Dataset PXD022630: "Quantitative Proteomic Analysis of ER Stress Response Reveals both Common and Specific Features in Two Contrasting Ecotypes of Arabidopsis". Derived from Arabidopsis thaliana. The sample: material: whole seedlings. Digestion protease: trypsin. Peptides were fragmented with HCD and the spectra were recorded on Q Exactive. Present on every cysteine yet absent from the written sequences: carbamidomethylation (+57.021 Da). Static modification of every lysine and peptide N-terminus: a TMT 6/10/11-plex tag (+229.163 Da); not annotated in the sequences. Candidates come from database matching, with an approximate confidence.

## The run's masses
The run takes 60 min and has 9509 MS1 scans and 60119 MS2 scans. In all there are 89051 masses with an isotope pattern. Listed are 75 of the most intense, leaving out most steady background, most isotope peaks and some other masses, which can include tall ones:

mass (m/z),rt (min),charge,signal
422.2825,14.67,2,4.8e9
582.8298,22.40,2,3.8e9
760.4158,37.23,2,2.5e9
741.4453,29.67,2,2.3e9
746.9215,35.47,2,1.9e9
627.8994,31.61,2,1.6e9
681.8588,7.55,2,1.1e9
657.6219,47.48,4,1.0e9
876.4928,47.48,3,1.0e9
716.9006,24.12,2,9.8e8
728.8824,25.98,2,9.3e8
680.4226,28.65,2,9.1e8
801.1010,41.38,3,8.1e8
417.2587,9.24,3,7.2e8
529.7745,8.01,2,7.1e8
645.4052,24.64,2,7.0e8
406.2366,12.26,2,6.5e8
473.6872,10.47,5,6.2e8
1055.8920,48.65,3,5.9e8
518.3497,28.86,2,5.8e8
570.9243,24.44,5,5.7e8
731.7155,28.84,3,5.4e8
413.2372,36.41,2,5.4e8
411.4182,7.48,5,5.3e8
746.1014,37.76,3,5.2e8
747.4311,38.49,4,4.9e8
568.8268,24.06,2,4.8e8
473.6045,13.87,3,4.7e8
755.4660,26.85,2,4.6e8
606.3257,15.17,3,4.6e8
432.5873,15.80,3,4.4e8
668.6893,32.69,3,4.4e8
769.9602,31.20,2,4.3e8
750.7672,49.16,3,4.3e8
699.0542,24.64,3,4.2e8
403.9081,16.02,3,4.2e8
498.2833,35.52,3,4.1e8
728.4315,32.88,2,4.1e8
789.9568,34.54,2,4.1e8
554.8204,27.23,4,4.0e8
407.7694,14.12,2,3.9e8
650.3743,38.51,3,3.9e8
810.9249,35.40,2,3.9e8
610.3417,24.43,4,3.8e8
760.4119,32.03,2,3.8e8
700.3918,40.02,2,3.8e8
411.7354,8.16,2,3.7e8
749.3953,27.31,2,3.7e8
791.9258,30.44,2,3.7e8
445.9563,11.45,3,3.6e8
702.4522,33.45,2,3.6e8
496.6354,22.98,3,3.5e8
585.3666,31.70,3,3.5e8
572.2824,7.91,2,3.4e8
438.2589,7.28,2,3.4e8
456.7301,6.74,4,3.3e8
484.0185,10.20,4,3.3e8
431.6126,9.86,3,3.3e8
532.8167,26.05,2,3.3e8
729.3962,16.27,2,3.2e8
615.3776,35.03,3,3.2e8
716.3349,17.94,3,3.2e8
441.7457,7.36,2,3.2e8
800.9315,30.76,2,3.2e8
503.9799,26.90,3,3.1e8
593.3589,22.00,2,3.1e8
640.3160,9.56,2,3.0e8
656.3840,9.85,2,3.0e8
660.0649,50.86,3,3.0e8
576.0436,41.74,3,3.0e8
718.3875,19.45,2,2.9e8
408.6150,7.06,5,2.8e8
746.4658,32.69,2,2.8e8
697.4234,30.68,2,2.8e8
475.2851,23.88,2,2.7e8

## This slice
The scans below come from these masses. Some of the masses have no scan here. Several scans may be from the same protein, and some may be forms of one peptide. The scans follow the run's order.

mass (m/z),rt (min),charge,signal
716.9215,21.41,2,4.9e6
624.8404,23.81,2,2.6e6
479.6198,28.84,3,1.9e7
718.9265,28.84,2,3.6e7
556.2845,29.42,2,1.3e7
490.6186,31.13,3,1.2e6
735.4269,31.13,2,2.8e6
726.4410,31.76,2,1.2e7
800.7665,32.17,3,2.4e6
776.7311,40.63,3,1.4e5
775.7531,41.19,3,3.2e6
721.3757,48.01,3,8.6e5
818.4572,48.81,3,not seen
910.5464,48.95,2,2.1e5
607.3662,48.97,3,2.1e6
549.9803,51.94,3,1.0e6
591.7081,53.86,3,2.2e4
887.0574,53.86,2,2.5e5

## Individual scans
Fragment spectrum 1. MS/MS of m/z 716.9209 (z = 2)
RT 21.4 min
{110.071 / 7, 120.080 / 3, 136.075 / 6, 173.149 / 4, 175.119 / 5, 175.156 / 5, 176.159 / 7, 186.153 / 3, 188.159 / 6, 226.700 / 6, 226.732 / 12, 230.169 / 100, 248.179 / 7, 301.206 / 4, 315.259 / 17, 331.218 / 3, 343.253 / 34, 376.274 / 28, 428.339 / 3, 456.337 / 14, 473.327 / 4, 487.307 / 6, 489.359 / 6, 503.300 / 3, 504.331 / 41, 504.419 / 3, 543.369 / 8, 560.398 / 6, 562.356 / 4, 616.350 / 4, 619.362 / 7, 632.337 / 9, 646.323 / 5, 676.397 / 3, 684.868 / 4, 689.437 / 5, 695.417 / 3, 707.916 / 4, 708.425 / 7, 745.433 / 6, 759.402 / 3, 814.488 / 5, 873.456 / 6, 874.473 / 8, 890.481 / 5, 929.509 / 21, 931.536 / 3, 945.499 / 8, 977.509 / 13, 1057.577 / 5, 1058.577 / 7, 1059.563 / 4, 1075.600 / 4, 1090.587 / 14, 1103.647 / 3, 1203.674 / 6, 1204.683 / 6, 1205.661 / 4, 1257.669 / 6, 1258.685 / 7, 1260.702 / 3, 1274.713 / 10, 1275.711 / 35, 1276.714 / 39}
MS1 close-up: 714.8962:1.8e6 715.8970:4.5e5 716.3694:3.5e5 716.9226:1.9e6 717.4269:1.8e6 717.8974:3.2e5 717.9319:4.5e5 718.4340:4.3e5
Peptide matches:
1. LLSGDVDQK: 99%
Ions assigned: 230.169 is tag ion, 315.259 is a1, 343.253 is b1, 376.274 is y1, 428.339 is a2, 456.337 is b2, 487.307 is y2-NH3, 504.331 is y2, 543.369 is b3, 619.362 is y3, 707.916 is precursor-H2O++, 708.425 is precursor-H2O++ iso1, 814.488 is b6, 873.456 is y6-NH3, 890.481 is y6, 929.509 is b7, 977.509 is y7, 1057.577 is b8, 1090.587 is y8

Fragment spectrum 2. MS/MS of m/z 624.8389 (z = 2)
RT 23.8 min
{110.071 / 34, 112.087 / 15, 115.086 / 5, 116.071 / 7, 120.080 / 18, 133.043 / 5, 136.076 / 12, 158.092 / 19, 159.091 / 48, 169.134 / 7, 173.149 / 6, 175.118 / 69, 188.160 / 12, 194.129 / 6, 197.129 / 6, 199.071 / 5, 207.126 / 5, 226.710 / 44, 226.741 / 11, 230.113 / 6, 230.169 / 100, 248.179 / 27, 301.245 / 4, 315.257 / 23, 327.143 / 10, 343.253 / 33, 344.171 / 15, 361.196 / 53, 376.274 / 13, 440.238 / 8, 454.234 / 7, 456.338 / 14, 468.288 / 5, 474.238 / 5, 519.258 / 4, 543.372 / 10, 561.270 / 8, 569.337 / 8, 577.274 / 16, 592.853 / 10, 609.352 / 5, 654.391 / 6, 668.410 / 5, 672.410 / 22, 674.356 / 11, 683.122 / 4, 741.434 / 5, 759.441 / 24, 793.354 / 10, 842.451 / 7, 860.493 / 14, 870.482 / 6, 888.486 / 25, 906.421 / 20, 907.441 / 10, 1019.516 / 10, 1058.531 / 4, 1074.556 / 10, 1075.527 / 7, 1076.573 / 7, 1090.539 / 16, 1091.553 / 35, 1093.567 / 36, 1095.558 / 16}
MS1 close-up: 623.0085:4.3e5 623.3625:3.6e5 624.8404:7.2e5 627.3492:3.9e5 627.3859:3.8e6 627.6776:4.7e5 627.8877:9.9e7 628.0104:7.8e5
Peptide matches:
1. ILSESEWR: 99%
Ions assigned: 112.087 is R-NH3 immonium, 158.092 is y1-NH3, 159.091 is W immonium, 175.118 is y1, 230.169 is tag ion, 315.257 is a1, 343.253 is b1, 344.171 is y2-NH3, 361.196 is y2, 456.338 is b2, 543.372 is b3, 577.274 is y4, 654.391 is b4-H2O, 672.410 is b4, 741.434 is b5-H2O, 759.441 is b5, 793.354 is y6, 860.493 is a6, 870.482 is b6-H2O, 888.486 is b6, 906.421 is y7, 1074.556 is b7

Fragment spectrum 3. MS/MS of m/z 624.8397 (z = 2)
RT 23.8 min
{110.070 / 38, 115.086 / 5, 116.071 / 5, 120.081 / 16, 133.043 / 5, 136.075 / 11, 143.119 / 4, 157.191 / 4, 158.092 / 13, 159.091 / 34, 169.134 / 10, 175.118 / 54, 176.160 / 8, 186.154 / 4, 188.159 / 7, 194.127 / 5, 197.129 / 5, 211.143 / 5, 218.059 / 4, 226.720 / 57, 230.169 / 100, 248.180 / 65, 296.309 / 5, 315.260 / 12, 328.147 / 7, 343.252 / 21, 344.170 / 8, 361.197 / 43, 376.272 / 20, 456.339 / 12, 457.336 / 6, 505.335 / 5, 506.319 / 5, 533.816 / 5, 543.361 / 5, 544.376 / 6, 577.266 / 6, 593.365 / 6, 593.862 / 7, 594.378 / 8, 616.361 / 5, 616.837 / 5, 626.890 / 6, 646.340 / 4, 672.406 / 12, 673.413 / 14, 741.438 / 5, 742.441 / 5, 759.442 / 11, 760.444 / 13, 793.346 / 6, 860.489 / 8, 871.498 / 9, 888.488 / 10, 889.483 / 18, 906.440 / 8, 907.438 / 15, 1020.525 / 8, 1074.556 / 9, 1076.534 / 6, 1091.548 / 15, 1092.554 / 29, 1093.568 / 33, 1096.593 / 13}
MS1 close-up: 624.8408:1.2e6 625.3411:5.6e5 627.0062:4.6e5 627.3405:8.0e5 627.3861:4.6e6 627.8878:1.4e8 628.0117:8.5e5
Same precursor as scan 2 and at about the same time. Shared peaks include scan 2's b5, b6, b7, y1, y2, y4, y6 and y7.
Peptide matches:
1. ILSESEWR: 99%
Ions assigned: 158.092 is y1-NH3, 159.091 is W immonium, 175.118 is y1, 230.169 is tag ion, 315.260 is a1, 343.252 is b1, 344.170 is y2-NH3, 361.197 is y2, 456.339 is b2, 457.336 is b2 iso1, 543.361 is b3, 577.266 is y4, 672.406 is b4, 741.438 is b5-H2O, 759.442 is b5, 793.346 is y6, 860.489 is a6, 888.488 is b6, 906.440 is y7, 1074.556 is b7

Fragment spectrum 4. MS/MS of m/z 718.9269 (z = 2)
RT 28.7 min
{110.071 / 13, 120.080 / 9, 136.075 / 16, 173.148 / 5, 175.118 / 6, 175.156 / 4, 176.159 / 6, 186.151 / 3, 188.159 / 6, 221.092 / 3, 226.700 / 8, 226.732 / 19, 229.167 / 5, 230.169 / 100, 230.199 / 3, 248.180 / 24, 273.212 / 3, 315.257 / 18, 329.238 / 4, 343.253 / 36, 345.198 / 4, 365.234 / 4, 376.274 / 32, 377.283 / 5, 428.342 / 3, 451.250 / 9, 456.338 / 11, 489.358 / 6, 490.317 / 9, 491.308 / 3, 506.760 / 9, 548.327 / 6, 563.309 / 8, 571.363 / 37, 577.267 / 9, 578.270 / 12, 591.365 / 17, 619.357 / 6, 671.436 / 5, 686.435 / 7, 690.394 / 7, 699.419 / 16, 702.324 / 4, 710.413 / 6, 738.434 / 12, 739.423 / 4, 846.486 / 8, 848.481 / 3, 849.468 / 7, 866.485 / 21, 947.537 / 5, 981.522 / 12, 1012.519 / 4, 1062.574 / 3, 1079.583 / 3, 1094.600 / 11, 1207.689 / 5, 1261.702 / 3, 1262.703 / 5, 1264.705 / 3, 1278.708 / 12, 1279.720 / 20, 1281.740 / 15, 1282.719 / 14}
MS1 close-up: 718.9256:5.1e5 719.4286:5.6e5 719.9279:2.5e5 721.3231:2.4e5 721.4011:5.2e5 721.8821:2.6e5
Peptide matches:
1. LIDQFTNK: 99%
Ions assigned: 120.080 is F immonium, 230.169 is tag ion, 315.257 is a1, 343.253 is b1, 376.274 is y1, 377.283 is y1 iso1, 428.342 is a2, 456.338 is b2, 490.317 is y2, 571.363 is b3, 591.365 is y3, 671.436 is a4, 699.419 is b4, 710.413 is precursor-NH3++, 738.434 is y4, 846.486 is b5, 848.481 is y5-H2O, 849.468 is y5-NH3, 866.485 is y5, 947.537 is b6, 981.522 is y6, 1094.600 is y7

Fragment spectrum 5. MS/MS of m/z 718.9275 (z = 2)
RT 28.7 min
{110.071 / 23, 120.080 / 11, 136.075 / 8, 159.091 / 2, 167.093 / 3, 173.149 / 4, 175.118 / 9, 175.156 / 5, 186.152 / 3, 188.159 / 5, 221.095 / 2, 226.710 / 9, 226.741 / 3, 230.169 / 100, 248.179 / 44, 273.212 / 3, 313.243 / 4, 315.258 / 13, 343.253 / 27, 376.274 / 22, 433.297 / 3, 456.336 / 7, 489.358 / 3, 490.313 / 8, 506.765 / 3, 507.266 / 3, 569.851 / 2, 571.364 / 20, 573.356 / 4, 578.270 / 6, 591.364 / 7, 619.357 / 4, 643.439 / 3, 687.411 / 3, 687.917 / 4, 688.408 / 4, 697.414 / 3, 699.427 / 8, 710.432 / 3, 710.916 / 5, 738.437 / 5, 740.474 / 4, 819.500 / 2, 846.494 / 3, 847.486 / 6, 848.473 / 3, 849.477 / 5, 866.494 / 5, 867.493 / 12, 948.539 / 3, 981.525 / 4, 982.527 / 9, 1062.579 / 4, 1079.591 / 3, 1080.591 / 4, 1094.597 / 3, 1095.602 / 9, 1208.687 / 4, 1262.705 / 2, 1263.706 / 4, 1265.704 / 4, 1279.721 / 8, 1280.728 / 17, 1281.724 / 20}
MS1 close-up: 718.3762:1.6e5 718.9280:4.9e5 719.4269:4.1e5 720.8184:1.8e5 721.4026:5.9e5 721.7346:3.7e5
The same precursor as scan 4 and at about the same time. Recurring here: scan 4's b5, y1, y2, y3, y4, y5, y6 and y7.
Peptide matches:
1. LIDQFTNK: 99%
Ions assigned: 120.080 is F immonium, 230.169 is tag ion, 315.258 is a1, 343.253 is b1, 376.274 is y1, 456.336 is b2, 490.313 is y2, 571.364 is b3, 573.356 is y3-H2O, 591.364 is y3, 699.427 is b4, 710.432 is precursor-NH3++, 738.437 is y4, 846.494 is b5, 848.473 is y5-H2O, 849.477 is y5-NH3, 866.494 is y5, 981.525 is y6, 1094.597 is y7

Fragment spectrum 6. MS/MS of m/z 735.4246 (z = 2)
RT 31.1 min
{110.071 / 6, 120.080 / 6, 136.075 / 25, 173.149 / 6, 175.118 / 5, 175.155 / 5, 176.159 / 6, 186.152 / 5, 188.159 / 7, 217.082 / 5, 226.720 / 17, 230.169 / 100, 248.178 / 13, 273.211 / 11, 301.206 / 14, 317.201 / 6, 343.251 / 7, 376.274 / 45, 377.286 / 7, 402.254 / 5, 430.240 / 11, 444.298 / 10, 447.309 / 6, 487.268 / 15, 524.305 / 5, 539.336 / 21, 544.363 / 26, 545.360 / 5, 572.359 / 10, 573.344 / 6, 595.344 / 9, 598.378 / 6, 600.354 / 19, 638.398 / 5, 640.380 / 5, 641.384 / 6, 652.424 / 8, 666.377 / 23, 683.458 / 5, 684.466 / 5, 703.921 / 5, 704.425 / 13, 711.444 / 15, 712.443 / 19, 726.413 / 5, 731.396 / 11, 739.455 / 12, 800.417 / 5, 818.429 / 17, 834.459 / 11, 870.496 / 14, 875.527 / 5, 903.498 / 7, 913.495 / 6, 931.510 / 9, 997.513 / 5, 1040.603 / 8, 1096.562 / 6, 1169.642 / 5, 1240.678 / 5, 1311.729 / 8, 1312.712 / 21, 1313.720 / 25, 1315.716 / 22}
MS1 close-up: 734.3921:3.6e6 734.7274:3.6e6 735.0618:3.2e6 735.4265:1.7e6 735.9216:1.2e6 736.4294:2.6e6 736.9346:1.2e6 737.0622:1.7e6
Peptide matches:
1. AEGIMSLYK: 99%
Ions assigned: 136.075 is Y immonium, 230.169 is tag ion, 273.211 is a1, 301.206 is b1, 376.274 is y1, 402.254 is a2, 487.268 is b3, 539.336 is y2, 572.359 is a4, 600.354 is b4, 652.424 is y3, 726.413 is precursor-H2O++, 731.396 is b5, 739.455 is y4, 800.417 is b6-H2O, 818.429 is b6, 870.496 is y5, 913.495 is b7-H2O, 931.510 is b7, 1040.603 is y7, 1169.642 is y8

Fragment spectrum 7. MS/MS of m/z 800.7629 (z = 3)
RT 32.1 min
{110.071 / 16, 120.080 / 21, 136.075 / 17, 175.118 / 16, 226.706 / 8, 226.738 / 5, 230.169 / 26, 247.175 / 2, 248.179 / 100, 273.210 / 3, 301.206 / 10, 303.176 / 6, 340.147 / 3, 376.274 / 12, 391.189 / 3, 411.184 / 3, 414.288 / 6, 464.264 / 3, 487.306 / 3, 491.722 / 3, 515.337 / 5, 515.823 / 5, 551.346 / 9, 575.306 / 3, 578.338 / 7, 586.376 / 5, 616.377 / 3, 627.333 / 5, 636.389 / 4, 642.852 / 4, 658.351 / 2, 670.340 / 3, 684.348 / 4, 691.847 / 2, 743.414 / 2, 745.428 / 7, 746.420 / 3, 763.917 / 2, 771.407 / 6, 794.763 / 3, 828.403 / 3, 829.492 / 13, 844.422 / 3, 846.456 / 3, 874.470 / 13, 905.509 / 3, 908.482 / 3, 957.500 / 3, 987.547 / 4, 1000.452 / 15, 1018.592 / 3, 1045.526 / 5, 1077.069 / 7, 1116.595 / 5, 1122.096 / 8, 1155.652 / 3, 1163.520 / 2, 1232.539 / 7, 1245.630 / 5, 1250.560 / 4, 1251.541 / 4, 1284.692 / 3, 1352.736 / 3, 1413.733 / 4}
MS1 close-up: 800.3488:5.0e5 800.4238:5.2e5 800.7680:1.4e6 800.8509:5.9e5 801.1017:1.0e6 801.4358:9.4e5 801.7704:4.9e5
Peptide matches: unassigned

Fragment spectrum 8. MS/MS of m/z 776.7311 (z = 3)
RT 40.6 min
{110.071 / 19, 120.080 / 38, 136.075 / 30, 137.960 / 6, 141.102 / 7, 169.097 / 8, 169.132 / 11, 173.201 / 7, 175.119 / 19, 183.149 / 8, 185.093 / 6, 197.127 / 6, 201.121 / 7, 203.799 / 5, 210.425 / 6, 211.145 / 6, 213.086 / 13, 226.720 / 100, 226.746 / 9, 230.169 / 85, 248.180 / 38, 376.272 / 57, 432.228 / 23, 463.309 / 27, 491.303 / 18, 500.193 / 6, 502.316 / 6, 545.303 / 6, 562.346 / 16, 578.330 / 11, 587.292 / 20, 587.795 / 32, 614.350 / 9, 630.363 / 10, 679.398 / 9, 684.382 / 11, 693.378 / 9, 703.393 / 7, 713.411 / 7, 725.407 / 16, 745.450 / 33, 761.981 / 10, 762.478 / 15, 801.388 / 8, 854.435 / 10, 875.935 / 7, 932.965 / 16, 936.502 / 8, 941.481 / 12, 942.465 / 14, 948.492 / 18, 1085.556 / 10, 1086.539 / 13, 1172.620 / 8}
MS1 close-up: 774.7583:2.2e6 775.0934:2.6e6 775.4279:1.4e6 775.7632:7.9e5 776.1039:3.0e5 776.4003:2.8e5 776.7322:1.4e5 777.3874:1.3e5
Peptide matches:
1. SDLRPMEDVLSEFDSK picked at isotope +2: 90%
Ions assigned: 120.080 is F immonium, 230.169 is tag ion, 376.272 is y1, 432.228 is b2, 463.309 is y2, 545.303 is b3, 578.330 is y3, 587.292 is b8++, 587.795 is b8++ iso1, 684.382 is b4-NH3, 693.378 is b10++, 725.407 is y4, 801.388 is b12++, 854.435 is y5, 941.481 is y6

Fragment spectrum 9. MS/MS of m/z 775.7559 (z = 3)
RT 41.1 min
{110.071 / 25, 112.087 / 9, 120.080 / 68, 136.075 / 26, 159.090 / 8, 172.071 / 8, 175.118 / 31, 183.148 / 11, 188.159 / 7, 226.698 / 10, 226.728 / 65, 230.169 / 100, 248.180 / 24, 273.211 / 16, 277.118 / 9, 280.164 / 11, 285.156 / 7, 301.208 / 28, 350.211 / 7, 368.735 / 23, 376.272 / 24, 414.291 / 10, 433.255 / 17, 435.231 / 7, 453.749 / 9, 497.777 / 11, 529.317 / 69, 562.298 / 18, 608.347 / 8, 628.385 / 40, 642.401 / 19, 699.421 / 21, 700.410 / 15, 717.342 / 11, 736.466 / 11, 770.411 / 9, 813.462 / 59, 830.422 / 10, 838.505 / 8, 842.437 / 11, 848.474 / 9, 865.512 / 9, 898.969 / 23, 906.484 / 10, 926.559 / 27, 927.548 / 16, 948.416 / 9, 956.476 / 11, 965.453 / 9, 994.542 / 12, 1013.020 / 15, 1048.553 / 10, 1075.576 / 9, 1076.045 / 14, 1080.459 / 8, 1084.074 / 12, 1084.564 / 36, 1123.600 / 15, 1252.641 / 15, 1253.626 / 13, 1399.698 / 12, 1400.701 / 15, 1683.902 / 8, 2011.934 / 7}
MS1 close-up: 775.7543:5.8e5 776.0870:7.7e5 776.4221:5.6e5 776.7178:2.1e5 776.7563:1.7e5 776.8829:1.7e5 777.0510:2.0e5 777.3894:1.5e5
Peptide matches:
1. ALDLGNLFEEEEGFKR: 90%
Ions assigned: 112.087 is R-NH3 immonium, 120.080 is F immonium, 172.071 is internal GN, 175.118 is y1, 230.169 is tag ion, 273.211 is a1, 277.118 is internal FE, 285.156 is internal LGN, 301.208 is b1, 368.735 is y4++, 414.291 is b2, 433.255 is y5++, 497.777 is y6++, 529.317 is b3, 562.298 is y7++, 642.401 is b4, 699.421 is b5, 736.466 is y4, 813.462 is b6, 842.437 is y12++, 848.474 is y5-NH3, 865.512 is y5, 898.969 is y13++, 926.559 is b7, 927.548 is b7 iso1, 956.476 is y14++, 994.542 is y6, 1013.020 is y15++, 1123.600 is y7, 1252.641 is y8, 1253.626 is y8 iso1, 1399.698 is y9, 1400.701 is y9 iso1

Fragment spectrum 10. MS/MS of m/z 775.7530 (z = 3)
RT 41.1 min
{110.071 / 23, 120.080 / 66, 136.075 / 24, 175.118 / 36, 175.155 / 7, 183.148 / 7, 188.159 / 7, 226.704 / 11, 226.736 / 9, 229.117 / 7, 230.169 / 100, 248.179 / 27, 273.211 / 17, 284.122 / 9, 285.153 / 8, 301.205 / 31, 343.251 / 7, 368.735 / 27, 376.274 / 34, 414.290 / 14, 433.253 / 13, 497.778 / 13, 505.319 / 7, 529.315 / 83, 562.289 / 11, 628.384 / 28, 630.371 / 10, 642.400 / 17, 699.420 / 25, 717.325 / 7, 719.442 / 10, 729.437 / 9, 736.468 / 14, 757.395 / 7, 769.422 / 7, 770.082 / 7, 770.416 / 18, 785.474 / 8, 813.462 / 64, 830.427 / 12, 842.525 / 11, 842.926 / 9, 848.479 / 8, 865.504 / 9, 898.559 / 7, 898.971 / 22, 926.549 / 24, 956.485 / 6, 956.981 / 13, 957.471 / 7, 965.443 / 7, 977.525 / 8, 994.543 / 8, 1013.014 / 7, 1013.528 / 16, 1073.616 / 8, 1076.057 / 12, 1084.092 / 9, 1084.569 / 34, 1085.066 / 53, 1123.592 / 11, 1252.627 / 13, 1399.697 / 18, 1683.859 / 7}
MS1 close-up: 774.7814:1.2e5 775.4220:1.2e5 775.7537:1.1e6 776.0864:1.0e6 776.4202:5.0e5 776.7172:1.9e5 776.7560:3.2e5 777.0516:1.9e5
The same precursor as scan 9 and at about the same time. Shared peaks include that scan's y6++, y7, y7++, y8, y9, y13++, y14++ and y15++.
Peptide matches:
1. ALDLGNLFEEEEGFKR: 99%
Ions assigned: 120.080 is F immonium, 175.118 is y1, 229.117 is internal LD, 230.169 is tag ion, 273.211 is a1, 285.153 is internal LGN, 301.205 is b1, 368.735 is y4++, 414.290 is b2, 433.253 is y5++, 497.778 is y6++, 529.315 is b3, 562.289 is y7++, 642.400 is b4, 699.420 is b5, 719.442 is y4-NH3, 736.468 is y4, 770.082 is precursor-NH3+++, 770.416 is precursor-NH3+++ iso1, 785.474 is a6, 813.462 is b6, 848.479 is y5-NH3, 865.504 is y5, 898.559 is a7, 898.971 is y13++, 926.549 is b7, 956.485 is y14++, 956.981 is y14++ iso1, 957.471 is y14++ iso2, 977.525 is y6-NH3, 994.543 is y6, 1013.014 is y15++, 1013.528 is y15++ iso1, 1073.616 is b8, 1076.057 is b15++, 1123.592 is y7, 1252.627 is y8, 1399.697 is y9, 1683.859 is y12

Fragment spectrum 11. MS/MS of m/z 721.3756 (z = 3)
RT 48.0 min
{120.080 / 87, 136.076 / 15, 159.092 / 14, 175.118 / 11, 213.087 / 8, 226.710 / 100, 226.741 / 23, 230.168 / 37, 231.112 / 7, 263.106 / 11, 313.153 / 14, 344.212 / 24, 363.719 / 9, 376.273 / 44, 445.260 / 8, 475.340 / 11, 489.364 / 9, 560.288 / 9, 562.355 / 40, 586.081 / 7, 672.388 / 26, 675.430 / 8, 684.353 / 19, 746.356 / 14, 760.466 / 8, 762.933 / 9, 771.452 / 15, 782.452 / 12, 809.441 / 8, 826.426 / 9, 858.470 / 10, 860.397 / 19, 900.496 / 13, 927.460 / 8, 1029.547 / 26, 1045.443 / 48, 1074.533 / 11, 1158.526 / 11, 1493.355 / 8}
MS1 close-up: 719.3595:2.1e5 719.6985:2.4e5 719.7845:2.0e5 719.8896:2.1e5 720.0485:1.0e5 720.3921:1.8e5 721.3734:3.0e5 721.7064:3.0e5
Peptide matches:
1. NPNEMDDLVETLWK: 98%
Ions assigned: 159.092 is W immonium, 230.168 is tag ion, 344.212 is b1, 376.273 is y1, 562.355 is y2, 675.430 is y3, 684.353 is b4, 1045.443 is b7, 1158.526 is b8

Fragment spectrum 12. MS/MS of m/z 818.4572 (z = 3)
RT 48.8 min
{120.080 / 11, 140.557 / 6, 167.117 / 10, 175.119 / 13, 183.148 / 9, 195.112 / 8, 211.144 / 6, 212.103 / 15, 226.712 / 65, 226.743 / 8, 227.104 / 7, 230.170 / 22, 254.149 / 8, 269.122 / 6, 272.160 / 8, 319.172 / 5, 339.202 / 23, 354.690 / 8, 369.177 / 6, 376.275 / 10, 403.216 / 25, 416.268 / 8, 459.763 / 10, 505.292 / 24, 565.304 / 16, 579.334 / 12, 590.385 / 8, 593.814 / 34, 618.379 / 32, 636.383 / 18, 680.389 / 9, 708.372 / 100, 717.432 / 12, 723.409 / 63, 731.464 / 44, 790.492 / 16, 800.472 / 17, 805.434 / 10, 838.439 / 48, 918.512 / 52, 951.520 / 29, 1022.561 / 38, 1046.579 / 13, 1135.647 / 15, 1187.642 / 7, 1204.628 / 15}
Peptide matches: none found

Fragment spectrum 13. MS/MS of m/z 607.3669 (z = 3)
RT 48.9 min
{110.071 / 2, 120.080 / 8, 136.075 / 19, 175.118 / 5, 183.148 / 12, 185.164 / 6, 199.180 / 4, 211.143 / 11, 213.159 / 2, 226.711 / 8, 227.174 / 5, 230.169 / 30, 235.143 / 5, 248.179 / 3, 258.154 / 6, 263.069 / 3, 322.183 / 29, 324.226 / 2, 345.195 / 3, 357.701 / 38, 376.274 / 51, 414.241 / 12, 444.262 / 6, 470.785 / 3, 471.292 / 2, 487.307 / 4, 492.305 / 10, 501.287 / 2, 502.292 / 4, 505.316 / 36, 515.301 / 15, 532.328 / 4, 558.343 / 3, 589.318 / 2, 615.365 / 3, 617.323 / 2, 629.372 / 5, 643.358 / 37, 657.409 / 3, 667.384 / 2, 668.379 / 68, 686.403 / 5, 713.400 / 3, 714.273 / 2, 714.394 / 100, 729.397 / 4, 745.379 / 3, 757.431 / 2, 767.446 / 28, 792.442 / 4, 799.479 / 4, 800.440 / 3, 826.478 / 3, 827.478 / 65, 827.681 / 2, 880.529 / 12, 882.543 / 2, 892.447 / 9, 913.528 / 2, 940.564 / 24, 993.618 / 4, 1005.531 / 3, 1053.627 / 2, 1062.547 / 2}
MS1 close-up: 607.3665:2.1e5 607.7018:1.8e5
Peptide matches:
1. DVAQALLLVYEK: 99%
Ions assigned: 136.075 is Y immonium, 185.164 is internal LV-CO, 199.180 is internal LL-CO, 213.159 is internal LV, 227.174 is internal LL, 230.169 is tag ion, 345.195 is b1, 376.274 is y1, 444.262 is b2, 487.307 is a3, 505.316 is y2, 515.301 is b3, 615.365 is a4, 643.358 is b4, 668.379 is y3, 686.403 is a5, 714.394 is b5, 767.446 is y4, 799.479 is a6, 827.478 is b6, 880.529 is y5, 940.564 is b7, 993.618 is y6

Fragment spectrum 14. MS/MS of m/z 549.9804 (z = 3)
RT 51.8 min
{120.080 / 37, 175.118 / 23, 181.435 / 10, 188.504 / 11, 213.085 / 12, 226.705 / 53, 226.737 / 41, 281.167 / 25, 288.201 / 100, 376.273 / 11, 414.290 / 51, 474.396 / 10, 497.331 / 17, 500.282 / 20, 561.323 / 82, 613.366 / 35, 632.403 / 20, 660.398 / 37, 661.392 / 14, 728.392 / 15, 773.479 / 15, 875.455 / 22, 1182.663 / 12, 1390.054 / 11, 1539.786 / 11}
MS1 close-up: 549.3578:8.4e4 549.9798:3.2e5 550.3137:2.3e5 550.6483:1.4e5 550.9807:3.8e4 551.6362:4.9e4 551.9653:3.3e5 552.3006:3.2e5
Peptide matches:
1. LAM[+15.9949]VLFDIPDIR: 99%
Ions assigned: 120.080 is F immonium, 175.118 is y1, 213.085 is internal PD, 288.201 is y2, 414.290 is b2, 497.331 is b3-CH4SO, 500.282 is y4, 561.323 is b3, 613.366 is y5, 632.403 is a4, 660.398 is b4, 661.392 is b4 iso1, 728.392 is y6, 773.479 is b5, 875.455 is y7

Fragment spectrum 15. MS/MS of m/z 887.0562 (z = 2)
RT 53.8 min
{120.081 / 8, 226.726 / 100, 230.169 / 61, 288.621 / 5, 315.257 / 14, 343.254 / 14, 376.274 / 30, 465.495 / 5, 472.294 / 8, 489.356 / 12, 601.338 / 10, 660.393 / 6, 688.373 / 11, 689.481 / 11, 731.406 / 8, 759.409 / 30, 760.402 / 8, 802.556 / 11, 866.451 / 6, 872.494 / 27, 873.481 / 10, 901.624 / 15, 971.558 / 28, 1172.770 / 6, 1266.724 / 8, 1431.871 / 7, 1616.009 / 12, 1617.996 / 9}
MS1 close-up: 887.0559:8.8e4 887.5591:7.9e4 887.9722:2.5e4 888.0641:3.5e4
Peptide matches:
1. IEESAIVLSLLK: 99%
Ions assigned: 230.169 is tag ion, 315.257 is a1, 343.254 is b1, 376.274 is y1, 472.294 is b2, 489.356 is y2, 601.338 is b3, 688.373 is b4, 689.481 is y4, 731.406 is a5, 759.409 is b5, 760.402 is b5 iso1, 802.556 is y5, 872.494 is b6, 901.624 is y6, 971.558 is b7, 1172.770 is y9, 1266.724 is b10-H2O

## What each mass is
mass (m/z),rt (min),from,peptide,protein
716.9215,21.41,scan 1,LLSGDVDQK,CRT2
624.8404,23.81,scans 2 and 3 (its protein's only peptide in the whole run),ILSESEWR,CKS2 (rests on one peptide)
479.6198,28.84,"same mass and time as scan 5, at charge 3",LIDQFTNK,At3g58140
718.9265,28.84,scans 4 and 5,LIDQFTNK,At3g58140
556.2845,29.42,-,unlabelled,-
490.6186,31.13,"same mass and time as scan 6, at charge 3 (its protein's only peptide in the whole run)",AEGIMSLYK,PUMP5 (rests on one peptide)
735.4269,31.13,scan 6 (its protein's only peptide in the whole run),AEGIMSLYK,PUMP5 (rests on one peptide)
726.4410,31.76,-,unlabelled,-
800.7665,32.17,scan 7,unlabelled,-
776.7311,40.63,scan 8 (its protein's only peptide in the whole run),SDLRPMEDVLSEFDSK picked at isotope +2,CCR4-NOT transcription complex subunit 11 (A0A654G253) (rests on one peptide)
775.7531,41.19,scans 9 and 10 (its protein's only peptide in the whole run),ALDLGNLFEEEEGFKR,non-specific serine/threonine protein kinase (A0A7G2FA97) (rests on one peptide)
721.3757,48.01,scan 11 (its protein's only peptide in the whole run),NPNEMDDLVETLWK,At1g67320 (rests on one peptide)
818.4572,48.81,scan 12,unlabelled,-
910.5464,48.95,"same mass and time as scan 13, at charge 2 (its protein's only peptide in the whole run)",DVAQALLLVYEK,CRL1 (rests on one peptide)
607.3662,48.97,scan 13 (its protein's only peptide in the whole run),DVAQALLLVYEK,CRL1 (rests on one peptide)
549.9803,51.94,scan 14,LAM[+15.9949]VLFDIPDIR,At3g58140
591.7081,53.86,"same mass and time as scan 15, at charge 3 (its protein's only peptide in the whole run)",IEESAIVLSLLK,CCR4-NOT transcription complex subunit 11 (A0A654G253) (rests on one peptide)
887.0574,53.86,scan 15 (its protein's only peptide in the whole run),IEESAIVLSLLK,CCR4-NOT transcription complex subunit 11 (A0A654G253) (rests on one peptide)

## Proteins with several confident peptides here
- Scans 4, 5 and 14: 2 peptides of Phenylalanine--tRNA ligase, chloroplastic/mitochondrial (At3g58140, Q94K73). These scans cover residues 301-312 and 377-384 of its 429 residues.
- Scans 8 and 15: 2 peptides of CCR4-NOT transcription complex subunit 11 (AN1_LOCUS22628, A0A654G253). These scans cover residues 11-38 of its 445 residues.